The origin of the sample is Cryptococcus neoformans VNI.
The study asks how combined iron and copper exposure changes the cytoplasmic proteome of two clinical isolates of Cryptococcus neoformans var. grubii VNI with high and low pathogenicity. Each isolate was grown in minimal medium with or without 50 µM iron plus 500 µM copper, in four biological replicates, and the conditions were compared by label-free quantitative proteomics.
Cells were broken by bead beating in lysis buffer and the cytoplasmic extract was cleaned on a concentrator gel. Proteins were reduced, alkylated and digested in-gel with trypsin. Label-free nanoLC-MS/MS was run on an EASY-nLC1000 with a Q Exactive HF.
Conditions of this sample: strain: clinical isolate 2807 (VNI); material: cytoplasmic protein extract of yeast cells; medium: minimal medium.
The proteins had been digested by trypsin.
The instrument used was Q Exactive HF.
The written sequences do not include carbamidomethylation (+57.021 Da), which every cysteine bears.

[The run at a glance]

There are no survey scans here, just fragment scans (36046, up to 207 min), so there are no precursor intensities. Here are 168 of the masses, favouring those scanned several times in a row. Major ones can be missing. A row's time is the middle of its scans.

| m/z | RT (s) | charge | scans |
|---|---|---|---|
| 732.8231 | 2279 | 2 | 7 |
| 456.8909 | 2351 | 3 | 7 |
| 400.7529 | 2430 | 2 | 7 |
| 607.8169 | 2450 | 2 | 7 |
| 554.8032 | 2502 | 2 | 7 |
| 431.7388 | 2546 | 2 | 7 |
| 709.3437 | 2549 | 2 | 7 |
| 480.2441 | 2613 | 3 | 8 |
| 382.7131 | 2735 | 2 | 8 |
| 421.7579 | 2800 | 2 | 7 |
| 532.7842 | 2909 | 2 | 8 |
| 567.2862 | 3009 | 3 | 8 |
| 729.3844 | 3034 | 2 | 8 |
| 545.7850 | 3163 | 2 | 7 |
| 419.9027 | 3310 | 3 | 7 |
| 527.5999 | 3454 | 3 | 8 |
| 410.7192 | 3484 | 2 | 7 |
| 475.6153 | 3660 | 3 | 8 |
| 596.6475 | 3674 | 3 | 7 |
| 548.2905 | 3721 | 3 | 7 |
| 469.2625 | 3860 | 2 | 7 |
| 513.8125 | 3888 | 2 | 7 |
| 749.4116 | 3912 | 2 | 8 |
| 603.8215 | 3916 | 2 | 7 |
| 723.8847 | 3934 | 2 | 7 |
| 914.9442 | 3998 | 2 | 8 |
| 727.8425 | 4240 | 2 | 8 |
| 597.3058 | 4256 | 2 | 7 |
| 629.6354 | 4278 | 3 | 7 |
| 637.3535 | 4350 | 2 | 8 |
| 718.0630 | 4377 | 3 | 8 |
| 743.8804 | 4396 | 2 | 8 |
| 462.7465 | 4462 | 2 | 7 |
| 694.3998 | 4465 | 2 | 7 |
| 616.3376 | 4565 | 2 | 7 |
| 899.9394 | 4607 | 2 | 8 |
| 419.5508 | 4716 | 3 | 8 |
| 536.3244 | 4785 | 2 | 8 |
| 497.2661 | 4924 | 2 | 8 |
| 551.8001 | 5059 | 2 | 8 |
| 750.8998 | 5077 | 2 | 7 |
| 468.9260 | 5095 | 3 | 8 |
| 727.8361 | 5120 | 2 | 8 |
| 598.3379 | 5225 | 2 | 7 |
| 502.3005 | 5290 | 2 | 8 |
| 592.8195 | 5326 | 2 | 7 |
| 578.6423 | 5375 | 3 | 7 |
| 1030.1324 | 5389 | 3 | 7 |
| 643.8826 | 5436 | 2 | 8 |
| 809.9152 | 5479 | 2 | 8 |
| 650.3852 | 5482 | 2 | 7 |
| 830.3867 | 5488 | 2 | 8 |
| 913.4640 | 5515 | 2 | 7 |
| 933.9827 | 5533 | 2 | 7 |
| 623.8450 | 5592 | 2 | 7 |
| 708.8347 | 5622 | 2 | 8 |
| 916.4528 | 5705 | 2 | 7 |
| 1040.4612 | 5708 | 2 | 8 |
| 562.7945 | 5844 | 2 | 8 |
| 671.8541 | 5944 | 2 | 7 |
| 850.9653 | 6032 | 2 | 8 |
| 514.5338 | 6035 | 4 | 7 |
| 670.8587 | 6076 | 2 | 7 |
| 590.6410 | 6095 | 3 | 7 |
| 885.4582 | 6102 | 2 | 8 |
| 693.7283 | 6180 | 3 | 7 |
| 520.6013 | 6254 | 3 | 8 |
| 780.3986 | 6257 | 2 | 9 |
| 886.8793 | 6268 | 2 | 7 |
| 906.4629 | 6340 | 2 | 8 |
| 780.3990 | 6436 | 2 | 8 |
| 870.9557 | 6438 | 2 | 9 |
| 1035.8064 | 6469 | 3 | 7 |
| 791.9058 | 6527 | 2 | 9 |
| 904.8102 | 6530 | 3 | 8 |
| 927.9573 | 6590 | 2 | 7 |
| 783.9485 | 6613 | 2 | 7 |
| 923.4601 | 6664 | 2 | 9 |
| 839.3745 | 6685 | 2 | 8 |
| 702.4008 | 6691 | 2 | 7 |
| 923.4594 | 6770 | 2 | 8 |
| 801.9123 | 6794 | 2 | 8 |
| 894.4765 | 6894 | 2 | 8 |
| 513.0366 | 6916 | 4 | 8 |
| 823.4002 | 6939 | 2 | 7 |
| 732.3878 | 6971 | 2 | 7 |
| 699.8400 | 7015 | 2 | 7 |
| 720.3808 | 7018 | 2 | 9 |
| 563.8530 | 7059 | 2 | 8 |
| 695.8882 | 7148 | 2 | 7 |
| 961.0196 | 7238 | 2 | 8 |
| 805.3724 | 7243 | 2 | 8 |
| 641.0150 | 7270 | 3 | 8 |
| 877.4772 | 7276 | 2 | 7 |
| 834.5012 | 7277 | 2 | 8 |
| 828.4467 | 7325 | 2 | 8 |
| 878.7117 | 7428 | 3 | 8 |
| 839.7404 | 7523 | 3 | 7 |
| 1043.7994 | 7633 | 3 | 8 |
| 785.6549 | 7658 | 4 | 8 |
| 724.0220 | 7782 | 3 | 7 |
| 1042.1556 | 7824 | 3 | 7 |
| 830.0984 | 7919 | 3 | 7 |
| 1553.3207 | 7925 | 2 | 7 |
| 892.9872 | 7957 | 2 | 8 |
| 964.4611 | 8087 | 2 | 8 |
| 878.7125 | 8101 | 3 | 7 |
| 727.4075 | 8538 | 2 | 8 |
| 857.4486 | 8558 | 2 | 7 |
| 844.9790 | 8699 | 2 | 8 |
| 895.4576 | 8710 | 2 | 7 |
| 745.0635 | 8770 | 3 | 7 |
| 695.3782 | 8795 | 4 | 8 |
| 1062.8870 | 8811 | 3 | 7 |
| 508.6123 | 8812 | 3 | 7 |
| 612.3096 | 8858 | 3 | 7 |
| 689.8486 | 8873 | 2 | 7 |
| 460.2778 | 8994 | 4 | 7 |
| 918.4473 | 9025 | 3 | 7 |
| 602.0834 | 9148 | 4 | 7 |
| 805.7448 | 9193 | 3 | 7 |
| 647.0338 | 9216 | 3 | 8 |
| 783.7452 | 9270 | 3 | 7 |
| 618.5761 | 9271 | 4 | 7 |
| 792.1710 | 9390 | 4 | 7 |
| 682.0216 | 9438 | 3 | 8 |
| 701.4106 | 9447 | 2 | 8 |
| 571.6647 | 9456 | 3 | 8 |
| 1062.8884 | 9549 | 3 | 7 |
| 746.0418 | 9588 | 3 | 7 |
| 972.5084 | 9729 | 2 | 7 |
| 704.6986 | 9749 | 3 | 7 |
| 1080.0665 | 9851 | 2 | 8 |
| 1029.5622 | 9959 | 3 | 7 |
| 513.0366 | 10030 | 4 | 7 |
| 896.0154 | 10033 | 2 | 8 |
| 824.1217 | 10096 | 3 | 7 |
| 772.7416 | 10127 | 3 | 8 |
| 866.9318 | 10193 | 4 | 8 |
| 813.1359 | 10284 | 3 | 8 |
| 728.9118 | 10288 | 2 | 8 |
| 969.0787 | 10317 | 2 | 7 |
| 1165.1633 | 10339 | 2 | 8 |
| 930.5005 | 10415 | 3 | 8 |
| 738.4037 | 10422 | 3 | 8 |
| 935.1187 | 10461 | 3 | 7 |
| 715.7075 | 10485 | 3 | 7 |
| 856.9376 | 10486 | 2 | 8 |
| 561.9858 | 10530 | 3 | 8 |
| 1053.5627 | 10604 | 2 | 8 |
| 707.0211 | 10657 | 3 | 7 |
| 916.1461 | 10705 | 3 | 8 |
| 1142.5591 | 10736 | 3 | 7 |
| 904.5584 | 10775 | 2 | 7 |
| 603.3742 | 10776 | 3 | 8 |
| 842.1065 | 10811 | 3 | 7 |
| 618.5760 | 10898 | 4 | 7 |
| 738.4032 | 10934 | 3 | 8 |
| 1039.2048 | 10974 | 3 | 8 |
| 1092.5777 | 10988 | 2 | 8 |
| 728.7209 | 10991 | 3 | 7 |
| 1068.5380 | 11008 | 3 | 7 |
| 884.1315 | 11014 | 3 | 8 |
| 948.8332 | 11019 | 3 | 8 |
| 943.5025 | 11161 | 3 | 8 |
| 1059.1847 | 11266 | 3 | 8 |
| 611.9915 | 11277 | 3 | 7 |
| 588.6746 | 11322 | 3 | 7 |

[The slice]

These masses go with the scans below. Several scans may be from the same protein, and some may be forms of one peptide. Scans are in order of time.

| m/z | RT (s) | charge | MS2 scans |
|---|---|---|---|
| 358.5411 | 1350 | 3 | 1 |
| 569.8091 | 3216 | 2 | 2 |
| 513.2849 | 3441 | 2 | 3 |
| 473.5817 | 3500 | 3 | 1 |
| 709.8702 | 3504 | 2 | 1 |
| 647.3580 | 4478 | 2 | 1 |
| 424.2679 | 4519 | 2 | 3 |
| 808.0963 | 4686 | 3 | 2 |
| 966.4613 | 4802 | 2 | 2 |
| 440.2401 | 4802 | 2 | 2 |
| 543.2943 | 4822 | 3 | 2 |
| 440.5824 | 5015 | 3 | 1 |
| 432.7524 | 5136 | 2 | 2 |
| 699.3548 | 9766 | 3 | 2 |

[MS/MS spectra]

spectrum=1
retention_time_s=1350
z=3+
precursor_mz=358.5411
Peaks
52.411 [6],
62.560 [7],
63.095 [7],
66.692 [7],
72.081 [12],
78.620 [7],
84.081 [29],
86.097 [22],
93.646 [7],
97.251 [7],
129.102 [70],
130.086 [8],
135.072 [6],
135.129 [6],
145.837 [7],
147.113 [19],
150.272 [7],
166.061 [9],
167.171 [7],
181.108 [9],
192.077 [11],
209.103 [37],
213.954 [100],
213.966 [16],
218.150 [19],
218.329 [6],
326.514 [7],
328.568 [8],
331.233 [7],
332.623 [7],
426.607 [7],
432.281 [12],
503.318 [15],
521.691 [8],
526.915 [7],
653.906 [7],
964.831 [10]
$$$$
Annotated peaks:
- y1, 147.113
- y2, 218.150
- y3, 331.233
- y4, 432.281
- y5, 503.318
- b2, 209.103
- y1-H2O, 129.102
- y1-NH3, 130.086
- a2, 181.108
- K-NH3 immonium, 84.081
- L/I immonium, 86.097
Putative peptide: AHSFKATIAK
Estimated probability: 0.99
Competing matches: n/a
Protein: Oxysterol binding protein (CNAG_06594, J9VTG0)

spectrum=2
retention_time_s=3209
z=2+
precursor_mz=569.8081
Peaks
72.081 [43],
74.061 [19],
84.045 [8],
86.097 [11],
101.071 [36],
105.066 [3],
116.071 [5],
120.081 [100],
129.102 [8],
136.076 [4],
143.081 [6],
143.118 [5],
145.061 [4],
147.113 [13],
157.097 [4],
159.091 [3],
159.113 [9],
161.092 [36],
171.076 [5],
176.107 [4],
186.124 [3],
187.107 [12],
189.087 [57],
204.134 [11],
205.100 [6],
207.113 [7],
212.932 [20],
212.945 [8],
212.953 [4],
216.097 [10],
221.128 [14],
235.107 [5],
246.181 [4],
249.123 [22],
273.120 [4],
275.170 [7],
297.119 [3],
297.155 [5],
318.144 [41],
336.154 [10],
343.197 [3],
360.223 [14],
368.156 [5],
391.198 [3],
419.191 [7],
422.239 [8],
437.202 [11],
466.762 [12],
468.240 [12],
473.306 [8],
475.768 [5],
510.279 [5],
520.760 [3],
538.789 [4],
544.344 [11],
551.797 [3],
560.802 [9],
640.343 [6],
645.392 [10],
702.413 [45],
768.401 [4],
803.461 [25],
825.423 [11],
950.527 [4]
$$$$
Annotated peaks:
- y1, 147.113
- y2, 246.181
- y3, 360.223
- y4, 473.306
- y5, 544.344
- y6, 645.392
- y7, 702.413
- y8, 803.461
- y9, 950.527
- y9++, 475.768
- b2, 189.087
- b3, 336.154
- b4, 437.202
- y1-H2O, 129.102
- y3-NH3, 343.197
- y9-H2O++, 466.762
- y10-H2O++, 510.279
- b2-H2O, 171.076
- b3-H2O, 318.144
- b4-H2O, 419.191
- a1, 74.061
- a2, 161.092
- p-H2O++, 560.802
- internal-SF-CO, 207.113
- internal-FT-CO, 221.128
- internal-SF, 235.107
- internal-FT, 249.123
- V immonium, 72.081
- L/I immonium, 86.097
- F immonium, 120.081
Putative peptide: TSFTGTAINVK
Estimated probability: 0.99
Competing matches: n/a
Protein: Oxysterol binding protein (CNAG_06594, J9VTG0)

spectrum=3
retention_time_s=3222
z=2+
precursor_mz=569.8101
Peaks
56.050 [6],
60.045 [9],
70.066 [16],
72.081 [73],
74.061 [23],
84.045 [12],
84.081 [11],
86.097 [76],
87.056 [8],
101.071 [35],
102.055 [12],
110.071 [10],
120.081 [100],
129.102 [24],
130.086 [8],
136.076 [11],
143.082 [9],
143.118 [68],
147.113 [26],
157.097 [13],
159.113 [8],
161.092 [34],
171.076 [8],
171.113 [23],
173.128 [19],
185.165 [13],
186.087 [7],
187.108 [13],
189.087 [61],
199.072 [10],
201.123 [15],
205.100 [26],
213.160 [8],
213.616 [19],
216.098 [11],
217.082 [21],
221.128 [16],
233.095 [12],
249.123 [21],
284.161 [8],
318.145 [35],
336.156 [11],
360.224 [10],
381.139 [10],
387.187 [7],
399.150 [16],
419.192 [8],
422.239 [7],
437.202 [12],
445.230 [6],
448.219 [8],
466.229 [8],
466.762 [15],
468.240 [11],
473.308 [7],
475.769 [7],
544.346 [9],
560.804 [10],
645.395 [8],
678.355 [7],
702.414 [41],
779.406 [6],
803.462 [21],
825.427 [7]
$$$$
The same precursor as scan 2 and at about the same time. Shared peaks include scan 2's y1, y3, y4, y5, y6, y7, y8 and y9++.
Annotated peaks:
- y1, 147.113
- y3, 360.224
- y4, 473.308
- y5, 544.346
- y6, 645.395
- y7, 702.414
- y8, 803.462
- y9++, 475.769
- b2, 189.087
- b3, 336.156
- b4, 437.202
- y1-H2O, 129.102
- y1-NH3, 130.086
- y9-H2O++, 466.762
- b2-H2O, 171.076
- b3-H2O, 318.145
- b4-H2O, 419.192
- a1, 74.061
- a2, 161.092
- p-H2O++, 560.804
- internal-FT-CO, 221.128
- internal-FT, 249.123
- S immonium, 60.045
- V immonium, 72.081
- K-NH3 immonium, 84.081
- L/I immonium, 86.097
- N immonium, 87.056
- F immonium, 120.081
Putative peptide: TSFTGTAINVK
Estimated probability: 0.99
Competing matches: n/a
Protein: Oxysterol binding protein (CNAG_06594, J9VTG0)

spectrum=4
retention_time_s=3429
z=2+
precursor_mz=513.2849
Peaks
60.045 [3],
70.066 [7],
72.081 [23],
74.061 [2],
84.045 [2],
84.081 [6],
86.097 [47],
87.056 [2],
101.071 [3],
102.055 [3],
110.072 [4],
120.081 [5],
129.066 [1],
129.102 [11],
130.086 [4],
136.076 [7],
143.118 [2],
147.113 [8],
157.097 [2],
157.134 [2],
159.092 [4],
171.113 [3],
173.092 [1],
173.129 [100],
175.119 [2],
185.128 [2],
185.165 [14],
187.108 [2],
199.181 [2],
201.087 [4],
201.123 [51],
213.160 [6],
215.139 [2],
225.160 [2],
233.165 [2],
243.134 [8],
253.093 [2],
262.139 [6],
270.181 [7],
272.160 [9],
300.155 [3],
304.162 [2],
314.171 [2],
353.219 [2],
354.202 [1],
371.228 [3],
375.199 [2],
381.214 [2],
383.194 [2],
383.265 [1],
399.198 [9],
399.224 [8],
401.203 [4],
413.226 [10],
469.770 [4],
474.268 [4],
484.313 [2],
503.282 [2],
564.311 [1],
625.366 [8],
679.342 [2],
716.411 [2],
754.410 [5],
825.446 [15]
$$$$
Annotated peaks:
- y1, 147.113
- y2, 262.139
- y3, 399.198
- y5, 625.366
- y6, 754.410
- y7, 825.446
- y7++, 413.226
- y8++, 469.770
- b2, 201.123
- b3, 272.160
- b4, 401.203
- y1-H2O, 129.102
- y1-NH3, 130.086
- b4-H2O, 383.194
- a1, 60.045
- a2, 173.129
- internal-LA-CO, 157.134
- internal-AE-CO, 173.092
- internal-LA, 185.128
- internal-AE, 201.087
- internal-EL-CO, 215.139
- internal-EL, 243.134
- internal-HD, 253.093
- internal-LAE, 314.171
- E-H2O immonium, 84.045
- K-NH3 immonium, 84.081
- L/I immonium, 86.097
- E immonium, 102.055
- H immonium, 110.072
Putative peptide: SLAELLHDK
Estimated probability: 0.99
Competing matches: n/a
Protein: Oxysterol binding protein (CNAG_06594, J9VTG0)

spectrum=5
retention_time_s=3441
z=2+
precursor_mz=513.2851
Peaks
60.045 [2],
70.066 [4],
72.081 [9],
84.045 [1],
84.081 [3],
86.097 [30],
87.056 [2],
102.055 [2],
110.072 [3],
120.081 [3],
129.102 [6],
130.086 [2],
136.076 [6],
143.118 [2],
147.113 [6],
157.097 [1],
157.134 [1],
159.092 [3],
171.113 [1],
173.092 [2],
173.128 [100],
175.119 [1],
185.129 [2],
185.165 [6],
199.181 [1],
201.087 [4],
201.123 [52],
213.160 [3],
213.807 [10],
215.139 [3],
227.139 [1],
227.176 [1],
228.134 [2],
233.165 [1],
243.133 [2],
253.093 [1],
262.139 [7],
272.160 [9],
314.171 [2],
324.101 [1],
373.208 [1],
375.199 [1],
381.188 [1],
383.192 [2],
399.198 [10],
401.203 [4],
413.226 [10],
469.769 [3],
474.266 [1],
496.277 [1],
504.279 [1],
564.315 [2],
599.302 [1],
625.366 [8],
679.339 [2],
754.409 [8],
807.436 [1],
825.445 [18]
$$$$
The same precursor as scan 4 and at about the same time. Shared peaks include scan 4's y1, y2, y3, y5, y6, y7, y7++ and y8++.
Annotated peaks:
- y1, 147.113
- y2, 262.139
- y3, 399.198
- y5, 625.366
- y6, 754.409
- y7, 825.445
- y7++, 413.226
- y8++, 469.769
- b2, 201.123
- b3, 272.160
- b4, 401.203
- y1-H2O, 129.102
- y1-NH3, 130.086
- y3-H2O, 381.188
- y7-H2O, 807.436
- b4-H2O, 383.192
- b5-H2O, 496.277
- a1, 60.045
- a2, 173.128
- a4, 373.208
- p-H2O++, 504.279
- internal-LA-CO, 157.134
- internal-AE-CO, 173.092
- internal-LA, 185.129
- internal-LL-CO, 199.181
- internal-AE, 201.087
- internal-EL-CO, 215.139
- internal-LL, 227.176
- internal-EL, 243.133
- internal-HD, 253.093
- internal-LAE, 314.171
- E-H2O immonium, 84.045
- K-NH3 immonium, 84.081
- L/I immonium, 86.097
- E immonium, 102.055
- H immonium, 110.072
Putative peptide: SLAELLHDK
Estimated probability: 0.99
Competing matches: n/a
Protein: Oxysterol binding protein (CNAG_06594, J9VTG0)

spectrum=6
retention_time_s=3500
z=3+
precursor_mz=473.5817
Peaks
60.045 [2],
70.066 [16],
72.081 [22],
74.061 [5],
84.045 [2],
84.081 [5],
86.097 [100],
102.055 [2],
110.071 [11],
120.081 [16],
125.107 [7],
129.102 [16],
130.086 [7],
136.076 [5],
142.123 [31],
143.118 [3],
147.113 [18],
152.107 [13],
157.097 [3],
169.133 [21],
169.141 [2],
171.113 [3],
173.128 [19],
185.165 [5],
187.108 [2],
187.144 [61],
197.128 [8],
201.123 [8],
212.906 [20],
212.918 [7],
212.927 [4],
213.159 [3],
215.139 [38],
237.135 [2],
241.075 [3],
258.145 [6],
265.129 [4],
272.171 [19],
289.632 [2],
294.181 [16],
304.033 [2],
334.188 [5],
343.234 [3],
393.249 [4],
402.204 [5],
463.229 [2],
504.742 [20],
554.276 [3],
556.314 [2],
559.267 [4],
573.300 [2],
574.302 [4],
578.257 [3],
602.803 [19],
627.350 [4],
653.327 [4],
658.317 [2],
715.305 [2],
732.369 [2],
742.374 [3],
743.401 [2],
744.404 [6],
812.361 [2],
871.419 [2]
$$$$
Annotated peaks:
- y1, 147.113
- y1++, 74.061
- y2, 294.181
- y3, 393.249
- y3++, 197.128
- y4, 556.314
- y5, 627.350
- y6, 742.374
- y7, 871.419
- y8++, 504.742
- y9++, 554.276
- y10++, 602.803
- y10+++, 402.204
- y11++, 653.327
- b2, 215.139
- y1-H2O, 129.102
- y1-NH3, 130.086
- a2, 187.144
- internal-VH, 237.135
- internal-PVH, 334.188
- internal-PVHE, 463.229
- internal-PVHED, 578.257
- P immonium, 70.066
- V immonium, 72.081
- E-H2O immonium, 84.045
- K-NH3 immonium, 84.081
- L/I immonium, 86.097
- E immonium, 102.055
- H immonium, 110.071
- F immonium, 120.081
- Y immonium, 136.076
Putative peptide: LTPVHEDAYVFK
Estimated probability: 0.99
Competing matches: n/a
Protein: Oxysterol binding protein (CNAG_06594, J9VTG0)

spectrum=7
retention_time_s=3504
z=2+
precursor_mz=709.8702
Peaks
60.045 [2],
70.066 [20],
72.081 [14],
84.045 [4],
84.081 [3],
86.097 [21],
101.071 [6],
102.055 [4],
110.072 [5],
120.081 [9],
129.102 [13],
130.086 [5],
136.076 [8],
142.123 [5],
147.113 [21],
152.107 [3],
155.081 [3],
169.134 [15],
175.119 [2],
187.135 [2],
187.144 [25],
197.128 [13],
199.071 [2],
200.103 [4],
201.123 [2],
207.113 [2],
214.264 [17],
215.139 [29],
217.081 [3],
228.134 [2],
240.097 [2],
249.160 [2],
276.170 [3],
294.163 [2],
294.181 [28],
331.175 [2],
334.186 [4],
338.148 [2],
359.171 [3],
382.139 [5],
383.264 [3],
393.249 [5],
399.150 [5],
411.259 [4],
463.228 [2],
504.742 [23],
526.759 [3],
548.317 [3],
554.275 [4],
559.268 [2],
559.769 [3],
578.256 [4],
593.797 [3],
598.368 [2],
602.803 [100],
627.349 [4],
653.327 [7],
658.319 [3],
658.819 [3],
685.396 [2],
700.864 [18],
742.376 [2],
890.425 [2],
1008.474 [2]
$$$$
The same neutral mass as scan 6, in a different charge state and at about the same time. Shared peaks include that scan's y2, y3, y5, y6, y8++, y9++, y10++ and y11++.
Annotated peaks:
- y1, 147.113
- y2, 294.181
- y3, 393.249
- y5, 627.349
- y6, 742.376
- y8, 1008.474
- y8++, 504.742
- y9++, 554.275
- y10++, 602.803
- y11++, 653.327
- b2, 215.139
- b4, 411.259
- b5, 548.317
- y1-H2O, 129.102
- y1-NH3, 130.086
- y2-H2O, 276.170
- y10-H2O++, 593.797
- b2-H2O, 197.128
- a2, 187.144
- a4, 383.264
- p-H2O++, 700.864
- internal-PVH, 334.186
- internal-PVHE, 463.228
- internal-PVHED, 578.256
- P immonium, 70.066
- V immonium, 72.081
- E-H2O immonium, 84.045
- K-NH3 immonium, 84.081
- L/I immonium, 86.097
- E immonium, 102.055
- H immonium, 110.072
- F immonium, 120.081
- Y immonium, 136.076
Putative peptide: LTPVHEDAYVFK
Estimated probability: 0.99
Competing matches: n/a
Protein: Oxysterol binding protein (CNAG_06594, J9VTG0)

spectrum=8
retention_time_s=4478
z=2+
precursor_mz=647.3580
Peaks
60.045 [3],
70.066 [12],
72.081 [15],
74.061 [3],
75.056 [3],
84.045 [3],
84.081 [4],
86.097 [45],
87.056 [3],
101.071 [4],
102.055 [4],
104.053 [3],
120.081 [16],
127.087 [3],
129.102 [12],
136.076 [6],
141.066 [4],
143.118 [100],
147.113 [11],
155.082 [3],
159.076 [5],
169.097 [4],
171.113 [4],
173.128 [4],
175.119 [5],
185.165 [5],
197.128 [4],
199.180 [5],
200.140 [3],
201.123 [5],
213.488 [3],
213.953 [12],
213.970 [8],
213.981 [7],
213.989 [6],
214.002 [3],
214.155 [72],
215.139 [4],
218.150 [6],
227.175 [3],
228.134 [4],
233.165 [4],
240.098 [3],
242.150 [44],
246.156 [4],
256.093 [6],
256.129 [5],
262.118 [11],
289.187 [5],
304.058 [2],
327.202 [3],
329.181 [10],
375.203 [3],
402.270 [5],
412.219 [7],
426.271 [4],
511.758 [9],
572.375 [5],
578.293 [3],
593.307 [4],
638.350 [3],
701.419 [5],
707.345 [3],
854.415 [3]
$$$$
Annotated peaks: nothing assigned
Putative peptide: none found

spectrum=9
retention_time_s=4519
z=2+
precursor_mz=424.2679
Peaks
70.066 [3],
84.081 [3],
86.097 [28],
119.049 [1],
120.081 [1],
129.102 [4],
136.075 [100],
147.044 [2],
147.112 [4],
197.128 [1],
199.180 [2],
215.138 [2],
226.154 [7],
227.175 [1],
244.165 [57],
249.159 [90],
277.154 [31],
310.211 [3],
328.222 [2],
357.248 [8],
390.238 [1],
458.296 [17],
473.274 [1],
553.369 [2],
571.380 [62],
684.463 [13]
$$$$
Annotated peaks:
- y1, 147.112
- y2, 244.165
- y3, 357.248
- y4, 458.296
- y5, 571.380
- y6, 684.463
- b2, 277.154
- b3, 390.238
- y1-H2O, 129.102
- y2-H2O, 226.154
- y5-H2O, 553.369
- b4-H2O, 473.274
- a2, 249.159
- internal-IT-H2O, 197.128
- internal-LI-CO, 199.180
- internal-IT, 215.138
- internal-LI, 227.175
- internal-LIT-H2O, 310.211
- internal-LIT, 328.222
- P immonium, 70.066
- K-NH3 immonium, 84.081
- L/I immonium, 86.097
- Y immonium, 136.075
Putative peptide: YLITLPK
Estimated probability: 0.99
Competing matches: n/a
Protein: Oxysterol binding protein (CNAG_06594, J9VTG0)

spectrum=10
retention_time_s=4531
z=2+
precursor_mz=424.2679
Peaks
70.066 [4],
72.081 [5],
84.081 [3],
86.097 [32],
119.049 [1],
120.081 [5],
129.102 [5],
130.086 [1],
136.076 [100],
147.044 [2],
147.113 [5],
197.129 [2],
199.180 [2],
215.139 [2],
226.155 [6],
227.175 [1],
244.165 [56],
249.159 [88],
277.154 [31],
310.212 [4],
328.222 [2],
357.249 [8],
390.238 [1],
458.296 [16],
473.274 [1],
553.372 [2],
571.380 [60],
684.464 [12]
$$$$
Same precursor as scan 9 and at about the same time. Recurring here: that scan's b2, b3, y1, y2, y3, y4, y5 and y6.
Annotated peaks:
- y1, 147.113
- y2, 244.165
- y3, 357.249
- y4, 458.296
- y5, 571.380
- y6, 684.464
- b2, 277.154
- b3, 390.238
- y1-H2O, 129.102
- y1-NH3, 130.086
- y2-H2O, 226.155
- y5-H2O, 553.372
- b4-H2O, 473.274
- a2, 249.159
- internal-IT-H2O, 197.129
- internal-LI-CO, 199.180
- internal-IT, 215.139
- internal-LI, 227.175
- internal-LIT-H2O, 310.212
- internal-LIT, 328.222
- P immonium, 70.066
- K-NH3 immonium, 84.081
- L/I immonium, 86.097
- Y immonium, 136.076
Putative peptide: YLITLPK
Estimated probability: 0.99
Competing matches: n/a
Protein: Oxysterol binding protein (CNAG_06594, J9VTG0)

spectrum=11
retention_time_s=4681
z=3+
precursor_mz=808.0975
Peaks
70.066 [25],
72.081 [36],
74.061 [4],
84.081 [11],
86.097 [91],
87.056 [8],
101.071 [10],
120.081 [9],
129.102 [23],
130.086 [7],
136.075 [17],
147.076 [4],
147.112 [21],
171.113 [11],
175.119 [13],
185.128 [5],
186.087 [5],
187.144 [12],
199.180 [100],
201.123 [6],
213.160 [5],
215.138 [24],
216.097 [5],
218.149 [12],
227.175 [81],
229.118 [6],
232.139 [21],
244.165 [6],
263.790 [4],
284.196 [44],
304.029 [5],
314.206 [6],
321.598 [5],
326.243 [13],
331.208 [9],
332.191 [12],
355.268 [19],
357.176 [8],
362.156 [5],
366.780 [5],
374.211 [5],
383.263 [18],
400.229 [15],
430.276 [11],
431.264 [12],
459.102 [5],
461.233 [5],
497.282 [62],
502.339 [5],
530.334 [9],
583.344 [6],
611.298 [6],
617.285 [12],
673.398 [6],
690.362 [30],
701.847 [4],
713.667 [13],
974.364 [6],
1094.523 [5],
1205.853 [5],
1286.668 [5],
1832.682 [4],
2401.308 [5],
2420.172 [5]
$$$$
Annotated peaks:
- y1, 147.112
- y1++, 74.061
- y2, 218.149
- y3, 332.191
- y4, 461.233
- y12++, 690.362
- b2, 227.175
- b3, 326.243
- b5, 583.344
- y1-H2O, 129.102
- y1-NH3, 130.086
- y2-NH3, 201.123
- a2, 199.180
- internal-NA, 186.087
- internal-IT-CO, 187.144
- internal-IV, 213.160
- internal-IT, 215.138
- internal-VE, 229.118
- internal-VEQ, 357.176
- internal-SHH, 362.156
- P immonium, 70.066
- V immonium, 72.081
- K-NH3 immonium, 84.081
- L/I immonium, 86.097
- N immonium, 87.056
- Q immonium, 101.071
- Y immonium, 136.075
Putative peptide: LIVEQVSHHPPITAYYIENAK
Estimated probability: 0.90
Competing matches: n/a
Protein: Oxysterol binding protein (CNAG_06594, J9VTG0)

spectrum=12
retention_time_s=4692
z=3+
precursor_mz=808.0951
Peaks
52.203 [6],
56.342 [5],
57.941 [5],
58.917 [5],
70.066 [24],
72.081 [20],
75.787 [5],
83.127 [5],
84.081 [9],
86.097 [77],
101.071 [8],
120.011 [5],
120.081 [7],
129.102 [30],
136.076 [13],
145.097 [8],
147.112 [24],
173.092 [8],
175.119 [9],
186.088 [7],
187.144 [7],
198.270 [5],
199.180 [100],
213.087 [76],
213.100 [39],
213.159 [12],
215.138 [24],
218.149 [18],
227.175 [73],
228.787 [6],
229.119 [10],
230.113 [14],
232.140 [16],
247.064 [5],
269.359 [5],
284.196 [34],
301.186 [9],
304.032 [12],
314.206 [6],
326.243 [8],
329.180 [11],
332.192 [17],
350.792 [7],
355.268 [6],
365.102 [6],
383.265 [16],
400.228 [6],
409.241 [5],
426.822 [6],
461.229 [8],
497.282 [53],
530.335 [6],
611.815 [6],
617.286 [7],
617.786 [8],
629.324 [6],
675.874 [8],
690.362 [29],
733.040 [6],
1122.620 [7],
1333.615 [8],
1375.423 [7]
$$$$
The same precursor as scan 11 and at about the same time. Shared peaks include scan 11's b2, b3, y1, y2, y3, y4 and y12++.
Annotated peaks:
- y1, 147.112
- y2, 218.149
- y3, 332.192
- y4, 461.229
- y12++, 690.362
- b2, 227.175
- b3, 326.243
- b12++, 675.874
- y1-H2O, 129.102
- a2, 199.180
- internal-TA-CO, 145.097
- internal-TA, 173.092
- internal-NA, 186.088
- internal-IT-CO, 187.144
- internal-IV, 213.159
- internal-IT, 215.138
- internal-VE, 229.119
- internal-PPIT, 409.241
- P immonium, 70.066
- V immonium, 72.081
- K-NH3 immonium, 84.081
- L/I immonium, 86.097
- Q immonium, 101.071
- Y immonium, 136.076
Putative peptide: LIVEQVSHHPPITAYYIENAK
Estimated probability: 0.90
Competing matches: n/a
Protein: Oxysterol binding protein (CNAG_06594, J9VTG0)

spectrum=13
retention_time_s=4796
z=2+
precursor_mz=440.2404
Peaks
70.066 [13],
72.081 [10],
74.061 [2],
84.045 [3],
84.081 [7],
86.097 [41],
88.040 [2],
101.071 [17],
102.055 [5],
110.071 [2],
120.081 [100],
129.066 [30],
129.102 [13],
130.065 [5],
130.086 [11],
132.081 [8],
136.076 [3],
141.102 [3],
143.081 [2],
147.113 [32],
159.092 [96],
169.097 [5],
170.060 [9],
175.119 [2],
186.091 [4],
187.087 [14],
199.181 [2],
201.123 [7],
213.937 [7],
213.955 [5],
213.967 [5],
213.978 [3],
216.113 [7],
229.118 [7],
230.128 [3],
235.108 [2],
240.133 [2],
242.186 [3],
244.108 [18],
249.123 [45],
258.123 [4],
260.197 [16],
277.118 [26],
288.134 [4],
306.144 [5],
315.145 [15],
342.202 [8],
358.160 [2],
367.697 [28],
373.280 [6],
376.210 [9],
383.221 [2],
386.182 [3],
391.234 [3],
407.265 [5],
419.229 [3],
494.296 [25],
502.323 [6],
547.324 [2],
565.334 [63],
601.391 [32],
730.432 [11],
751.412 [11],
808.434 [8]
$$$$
Annotated peaks:
- y1, 147.113
- y2, 260.197
- y3, 407.265
- y4, 494.296
- y5, 565.334
- y6, 751.412
- y6++, 376.210
- y7, 808.434
- b2, 129.066
- b3, 315.145
- b4, 386.182
- y1-H2O, 129.102
- y1-NH3, 130.086
- y2-H2O, 242.186
- y5-H2O, 547.324
- y6-NH3++, 367.697
- a2, 101.071
- internal-GW-CO, 216.113
- internal-WA-CO, 230.128
- internal-SF, 235.108
- internal-GW, 244.108
- internal-WA, 258.123
- internal-ASF-H2O, 288.134
- internal-ASF, 306.144
- internal-ASFI, 419.229
- K-NH3 immonium, 84.081
- L/I immonium, 86.097
- F immonium, 120.081
- W immonium, 159.092
Putative peptide: AGWASFIK
Estimated probability: 0.99
Competing matches: n/a
Protein: Oxysterol binding protein (CNAG_06594, J9VTG0)
Likely also present: FEVELLK (2+), giving b2 277.118, y3 373.280, y4 502.323, y5 601.391, y6 730.432

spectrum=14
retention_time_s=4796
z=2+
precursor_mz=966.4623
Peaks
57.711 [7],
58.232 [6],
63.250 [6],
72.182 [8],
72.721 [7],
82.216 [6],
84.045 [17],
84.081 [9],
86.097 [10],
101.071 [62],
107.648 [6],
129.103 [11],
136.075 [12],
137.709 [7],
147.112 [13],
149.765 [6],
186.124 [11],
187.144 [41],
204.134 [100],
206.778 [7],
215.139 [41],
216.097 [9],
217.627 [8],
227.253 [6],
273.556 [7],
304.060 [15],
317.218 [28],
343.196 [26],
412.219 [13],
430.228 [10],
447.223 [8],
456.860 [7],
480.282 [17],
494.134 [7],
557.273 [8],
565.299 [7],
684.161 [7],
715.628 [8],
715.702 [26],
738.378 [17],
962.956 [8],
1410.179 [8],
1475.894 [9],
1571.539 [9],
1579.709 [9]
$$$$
Annotated peaks:
- y1, 147.112
- y2, 204.134
- y3, 317.218
- y4, 480.282
- y7, 738.378
- b2, 215.139
- b3, 343.196
- b4, 430.228
- y1-H2O, 129.103
- y2-H2O, 186.124
- b4-H2O, 412.219
- a2, 187.144
- internal-QS, 216.097
- E-H2O immonium, 84.045
- K-NH3 immonium, 84.081
- L/I immonium, 86.097
- Q immonium, 101.071
- Y immonium, 136.075
Putative peptide: TLQSYEGQWTGNSYIGK
Estimated probability: 0.99
Competing matches: n/a
Protein: Oxysterol binding protein (CNAG_06594, J9VTG0)

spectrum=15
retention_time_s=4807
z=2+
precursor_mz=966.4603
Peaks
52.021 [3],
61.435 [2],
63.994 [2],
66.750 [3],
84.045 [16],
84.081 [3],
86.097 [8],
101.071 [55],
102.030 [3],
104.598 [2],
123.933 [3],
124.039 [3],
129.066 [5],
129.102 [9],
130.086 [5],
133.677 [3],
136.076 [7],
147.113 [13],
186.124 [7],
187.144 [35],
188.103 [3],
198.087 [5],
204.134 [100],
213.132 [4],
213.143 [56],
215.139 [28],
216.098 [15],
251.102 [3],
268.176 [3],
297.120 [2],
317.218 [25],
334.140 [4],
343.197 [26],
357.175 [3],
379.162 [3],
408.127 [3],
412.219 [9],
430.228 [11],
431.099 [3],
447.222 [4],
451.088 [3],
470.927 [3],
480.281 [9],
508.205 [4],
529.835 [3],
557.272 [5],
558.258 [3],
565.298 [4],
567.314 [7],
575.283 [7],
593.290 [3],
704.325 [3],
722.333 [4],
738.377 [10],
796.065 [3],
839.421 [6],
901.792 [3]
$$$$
The same precursor as scan 14 and at about the same time. The peaks in common include that scan's b2, b3, b4, y1, y2, y3, y4 and y7.
Annotated peaks:
- y1, 147.113
- y2, 204.134
- y3, 317.218
- y4, 480.281
- y5, 567.314
- y7, 738.377
- y8, 839.421
- b2, 215.139
- b3, 343.197
- b4, 430.228
- b5, 593.290
- b6, 722.333
- y1-H2O, 129.102
- y1-NH3, 130.086
- y2-H2O, 186.124
- b4-H2O, 412.219
- b5-H2O, 575.283
- b6-H2O, 704.325
- a2, 187.144
- a5, 565.298
- internal-QS-CO, 188.103
- internal-QS-H2O, 198.087
- internal-QS, 216.098
- internal-SY, 251.102
- internal-QSY, 379.162
- internal-QSYE, 508.205
- E-H2O immonium, 84.045
- K-NH3 immonium, 84.081
- L/I immonium, 86.097
- Q immonium, 101.071
- Y immonium, 136.076
Putative peptide: TLQSYEGQWTGNSYIGK
Estimated probability: 0.99
Competing matches: n/a
Protein: Oxysterol binding protein (CNAG_06594, J9VTG0)

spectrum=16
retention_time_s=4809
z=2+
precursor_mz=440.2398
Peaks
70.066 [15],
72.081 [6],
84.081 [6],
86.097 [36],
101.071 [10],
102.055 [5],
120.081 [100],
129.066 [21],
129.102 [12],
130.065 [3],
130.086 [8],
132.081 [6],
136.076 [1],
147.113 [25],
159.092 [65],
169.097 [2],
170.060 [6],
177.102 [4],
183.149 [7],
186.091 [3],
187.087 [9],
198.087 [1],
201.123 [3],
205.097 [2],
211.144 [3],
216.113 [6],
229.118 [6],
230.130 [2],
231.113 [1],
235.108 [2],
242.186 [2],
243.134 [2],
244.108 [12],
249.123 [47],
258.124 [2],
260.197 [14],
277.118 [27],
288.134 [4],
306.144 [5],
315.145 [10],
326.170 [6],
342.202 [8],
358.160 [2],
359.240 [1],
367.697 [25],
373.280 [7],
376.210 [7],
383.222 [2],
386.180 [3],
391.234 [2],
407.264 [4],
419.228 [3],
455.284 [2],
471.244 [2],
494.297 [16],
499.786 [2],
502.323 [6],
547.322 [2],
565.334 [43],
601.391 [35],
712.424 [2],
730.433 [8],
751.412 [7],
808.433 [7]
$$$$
The same precursor as scan 13 and at about the same time. Recurring here: that scan's y1, y2, y3, y4, y5, y6, y6++ and y7.
Annotated peaks:
- y1, 147.113
- y2, 260.197
- y3, 407.264
- y4, 494.297
- y5, 565.334
- y6, 751.412
- y6++, 376.210
- y7, 808.433
- b2, 129.066
- b3, 315.145
- b4, 386.180
- y1-H2O, 129.102
- y1-NH3, 130.086
- y2-H2O, 242.186
- y5-H2O, 547.322
- y6-NH3++, 367.697
- a2, 101.071
- internal-GW-CO, 216.113
- internal-WA-CO, 230.130
- internal-SF, 235.108
- internal-GW, 244.108
- internal-WA, 258.124
- internal-ASF-H2O, 288.134
- internal-ASF, 306.144
- internal-ASFI, 419.228
- K-NH3 immonium, 84.081
- L/I immonium, 86.097
- F immonium, 120.081
- W immonium, 159.092
Putative peptide: AGWASFIK
Estimated probability: 0.99
Competing matches: n/a
Protein: Oxysterol binding protein (CNAG_06594, J9VTG0)
Likely also present: FEVELLK (2+), giving b2 277.118, y3 373.280, y4 502.323, y5 601.391, y6 730.433

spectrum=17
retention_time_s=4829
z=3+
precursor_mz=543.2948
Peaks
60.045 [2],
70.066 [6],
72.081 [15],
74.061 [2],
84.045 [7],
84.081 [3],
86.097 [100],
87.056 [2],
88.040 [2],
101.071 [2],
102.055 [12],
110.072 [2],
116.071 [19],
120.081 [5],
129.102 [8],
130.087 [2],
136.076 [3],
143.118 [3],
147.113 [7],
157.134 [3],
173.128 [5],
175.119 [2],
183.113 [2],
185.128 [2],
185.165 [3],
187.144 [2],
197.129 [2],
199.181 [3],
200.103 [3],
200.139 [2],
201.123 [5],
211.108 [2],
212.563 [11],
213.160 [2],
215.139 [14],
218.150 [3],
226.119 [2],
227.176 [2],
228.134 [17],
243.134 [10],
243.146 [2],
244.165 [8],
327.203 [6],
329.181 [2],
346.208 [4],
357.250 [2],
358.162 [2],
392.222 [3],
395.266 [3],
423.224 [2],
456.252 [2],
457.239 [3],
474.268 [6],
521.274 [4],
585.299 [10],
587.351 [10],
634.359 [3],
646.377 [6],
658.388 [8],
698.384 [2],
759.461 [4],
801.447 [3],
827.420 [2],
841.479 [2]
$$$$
Annotated peaks: nothing assigned
Putative peptide: no peptide assigned

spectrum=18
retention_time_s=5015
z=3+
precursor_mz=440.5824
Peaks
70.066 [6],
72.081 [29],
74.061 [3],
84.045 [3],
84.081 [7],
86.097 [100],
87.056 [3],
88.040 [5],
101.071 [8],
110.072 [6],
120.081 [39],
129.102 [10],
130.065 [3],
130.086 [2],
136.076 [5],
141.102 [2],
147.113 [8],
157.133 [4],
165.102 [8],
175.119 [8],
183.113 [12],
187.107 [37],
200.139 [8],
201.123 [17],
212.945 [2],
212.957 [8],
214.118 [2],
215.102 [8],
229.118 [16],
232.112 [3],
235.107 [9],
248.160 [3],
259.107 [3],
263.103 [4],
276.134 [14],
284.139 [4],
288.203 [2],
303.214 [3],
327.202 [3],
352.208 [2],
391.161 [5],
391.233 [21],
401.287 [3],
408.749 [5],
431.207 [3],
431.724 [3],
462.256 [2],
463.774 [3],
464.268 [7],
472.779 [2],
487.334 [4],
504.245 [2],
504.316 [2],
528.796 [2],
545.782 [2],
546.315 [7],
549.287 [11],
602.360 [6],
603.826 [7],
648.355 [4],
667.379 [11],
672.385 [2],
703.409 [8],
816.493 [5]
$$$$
Annotated peaks:
- y1, 175.119
- y2, 303.214
- y4, 487.334
- y5, 602.360
- y6, 703.409
- y6++, 352.208
- y7, 816.493
- y7++, 408.749
- y8++, 472.779
- y9++, 546.315
- y10++, 603.826
- b2, 229.118
- b4, 504.245
- y3-NH3++, 200.139
- y8-H2O++, 463.774
- y8-NH3++, 464.268
- a2, 201.123
- internal-DF-CO, 235.107
- internal-DF, 263.103
- internal-FQ, 276.134
- internal-DFQ, 391.161
- T immonium, 74.061
- Q-NH3 immonium, 84.045
- K-NH3 immonium, 84.081
- L/I immonium, 86.097
- D immonium, 88.040
- Q immonium, 101.071
- F immonium, 120.081
Putative peptide: LDFQLTDALKR
Estimated probability: 0.99
Competing matches: n/a
Protein: Probable threonine--tRNA ligase, cytoplasmic (CNAG_06755, J9VMY1)

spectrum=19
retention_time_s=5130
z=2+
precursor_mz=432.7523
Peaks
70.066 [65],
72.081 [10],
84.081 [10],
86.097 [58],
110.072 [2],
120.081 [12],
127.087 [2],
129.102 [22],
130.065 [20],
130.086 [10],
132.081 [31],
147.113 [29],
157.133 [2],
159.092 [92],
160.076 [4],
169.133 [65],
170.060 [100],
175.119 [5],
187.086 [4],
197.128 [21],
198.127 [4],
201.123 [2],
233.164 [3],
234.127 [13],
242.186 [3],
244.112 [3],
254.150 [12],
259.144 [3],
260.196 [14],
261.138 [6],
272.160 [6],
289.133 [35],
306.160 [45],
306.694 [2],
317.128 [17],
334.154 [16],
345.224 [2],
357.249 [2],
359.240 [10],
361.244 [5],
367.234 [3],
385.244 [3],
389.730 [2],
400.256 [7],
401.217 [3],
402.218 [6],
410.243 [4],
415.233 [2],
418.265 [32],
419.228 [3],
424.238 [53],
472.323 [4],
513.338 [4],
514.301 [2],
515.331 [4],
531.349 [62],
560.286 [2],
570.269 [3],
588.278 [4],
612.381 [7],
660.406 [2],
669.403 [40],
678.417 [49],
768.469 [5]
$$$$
Annotated peaks:
- y1, 147.113
- y2, 260.196
- y3, 361.244
- y4, 418.265
- y5, 531.349
- y6, 678.417
- b2, 334.154
- y1-H2O, 129.102
- y1-NH3, 130.086
- y2-H2O, 242.186
- y4-H2O, 400.256
- y4-NH3++, 201.123
- y5-H2O, 513.338
- y6-H2O, 660.406
- a2, 306.160
- p-NH3++, 424.238
- internal-IGT-H2O, 254.150
- internal-IGT, 272.160
- internal-IGTL, 385.244
- internal-FIGT, 419.228
- K-NH3 immonium, 84.081
- L/I immonium, 86.097
- F immonium, 120.081
- W immonium, 159.092
Putative peptide: WFIGTLK
Estimated probability: 0.99
Competing matches: n/a
Protein: Oxysterol binding protein (CNAG_06594, J9VTG0)

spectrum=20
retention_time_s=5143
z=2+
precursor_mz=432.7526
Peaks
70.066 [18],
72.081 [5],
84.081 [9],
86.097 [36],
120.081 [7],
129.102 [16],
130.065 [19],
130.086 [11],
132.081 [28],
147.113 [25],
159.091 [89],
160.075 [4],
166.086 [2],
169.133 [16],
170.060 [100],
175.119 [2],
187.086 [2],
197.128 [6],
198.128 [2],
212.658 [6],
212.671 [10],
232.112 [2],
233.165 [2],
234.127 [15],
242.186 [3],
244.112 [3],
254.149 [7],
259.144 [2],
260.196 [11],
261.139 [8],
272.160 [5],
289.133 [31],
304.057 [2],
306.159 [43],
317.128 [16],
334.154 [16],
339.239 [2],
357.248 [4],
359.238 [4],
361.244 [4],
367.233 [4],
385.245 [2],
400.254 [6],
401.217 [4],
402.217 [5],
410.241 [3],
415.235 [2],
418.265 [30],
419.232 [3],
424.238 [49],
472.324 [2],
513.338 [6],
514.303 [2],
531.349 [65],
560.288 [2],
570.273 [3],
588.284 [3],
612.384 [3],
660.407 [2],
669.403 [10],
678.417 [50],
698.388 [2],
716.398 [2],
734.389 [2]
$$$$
The same precursor as scan 19 and at about the same time. The peaks in common include scan 19's b2, y1, y2, y3, y4, y5 and y6.
Annotated peaks:
- y1, 147.113
- y2, 260.196
- y3, 361.244
- y4, 418.265
- y5, 531.349
- y6, 678.417
- b2, 334.154
- y1-H2O, 129.102
- y1-NH3, 130.086
- y2-H2O, 242.186
- y4-H2O, 400.254
- y5-H2O, 513.338
- y6-H2O, 660.407
- a2, 306.159
- p-NH3++, 424.238
- internal-IGT-H2O, 254.149
- internal-IGT, 272.160
- internal-IGTL, 385.245
- K-NH3 immonium, 84.081
- L/I immonium, 86.097
- F immonium, 120.081
- W immonium, 159.091
Putative peptide: WFIGTLK
Estimated probability: 0.99
Competing matches: n/a
Protein: Oxysterol binding protein (CNAG_06594, J9VTG0)

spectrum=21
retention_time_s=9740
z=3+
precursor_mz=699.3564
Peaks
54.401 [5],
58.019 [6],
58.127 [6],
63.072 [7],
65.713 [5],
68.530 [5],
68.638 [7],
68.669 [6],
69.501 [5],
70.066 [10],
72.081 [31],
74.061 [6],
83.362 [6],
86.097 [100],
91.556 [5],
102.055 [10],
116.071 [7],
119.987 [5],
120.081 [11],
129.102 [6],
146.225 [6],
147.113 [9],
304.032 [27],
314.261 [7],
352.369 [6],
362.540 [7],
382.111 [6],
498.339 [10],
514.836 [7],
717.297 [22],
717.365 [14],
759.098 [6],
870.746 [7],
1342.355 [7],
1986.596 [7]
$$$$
Annotated peaks: nothing assigned
Putative peptide: none found

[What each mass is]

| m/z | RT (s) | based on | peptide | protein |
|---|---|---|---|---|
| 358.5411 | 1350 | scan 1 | AHSFKATIAK | Oxysterol binding protein (J9VTG0) |
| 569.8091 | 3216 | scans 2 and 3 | TSFTGTAINVK | Oxysterol binding protein (J9VTG0) |
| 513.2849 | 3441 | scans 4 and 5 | SLAELLHDK | Oxysterol binding protein (J9VTG0) |
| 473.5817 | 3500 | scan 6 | LTPVHEDAYVFK | Oxysterol binding protein (J9VTG0) |
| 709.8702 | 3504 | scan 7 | LTPVHEDAYVFK | Oxysterol binding protein (J9VTG0) |
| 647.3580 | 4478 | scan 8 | no label | - |
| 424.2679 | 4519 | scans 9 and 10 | YLITLPK | Oxysterol binding protein (J9VTG0) |
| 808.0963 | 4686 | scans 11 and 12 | LIVEQVSHHPPITAYYIENAK | Oxysterol binding protein (J9VTG0) |
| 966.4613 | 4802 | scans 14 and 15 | TLQSYEGQWTGNSYIGK | Oxysterol binding protein (J9VTG0) |
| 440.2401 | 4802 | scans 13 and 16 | AGWASFIK | Oxysterol binding protein (J9VTG0) |
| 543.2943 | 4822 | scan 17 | no label | - |
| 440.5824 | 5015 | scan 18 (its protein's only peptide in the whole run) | LDFQLTDALKR | Probable threonine--tRNA ligase, cytoplasmic (J9VMY1) (rests on one peptide) |
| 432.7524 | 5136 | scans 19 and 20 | WFIGTLK | Oxysterol binding protein (J9VTG0) |
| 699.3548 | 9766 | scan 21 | no label | - |

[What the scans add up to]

- Scans 1, 2, 3, 4, 5, 6, 7, 9, 10, 11, 12, 13, 14, 15, 16, 19 and 20: 9 peptides of Oxysterol binding protein (CNAG_06594, J9VTG0). These scans cover residues 38-45, 102-108, 148-168, 181-191, 211-217, 260-269, 273-289 and 378-398 of its 401 residues.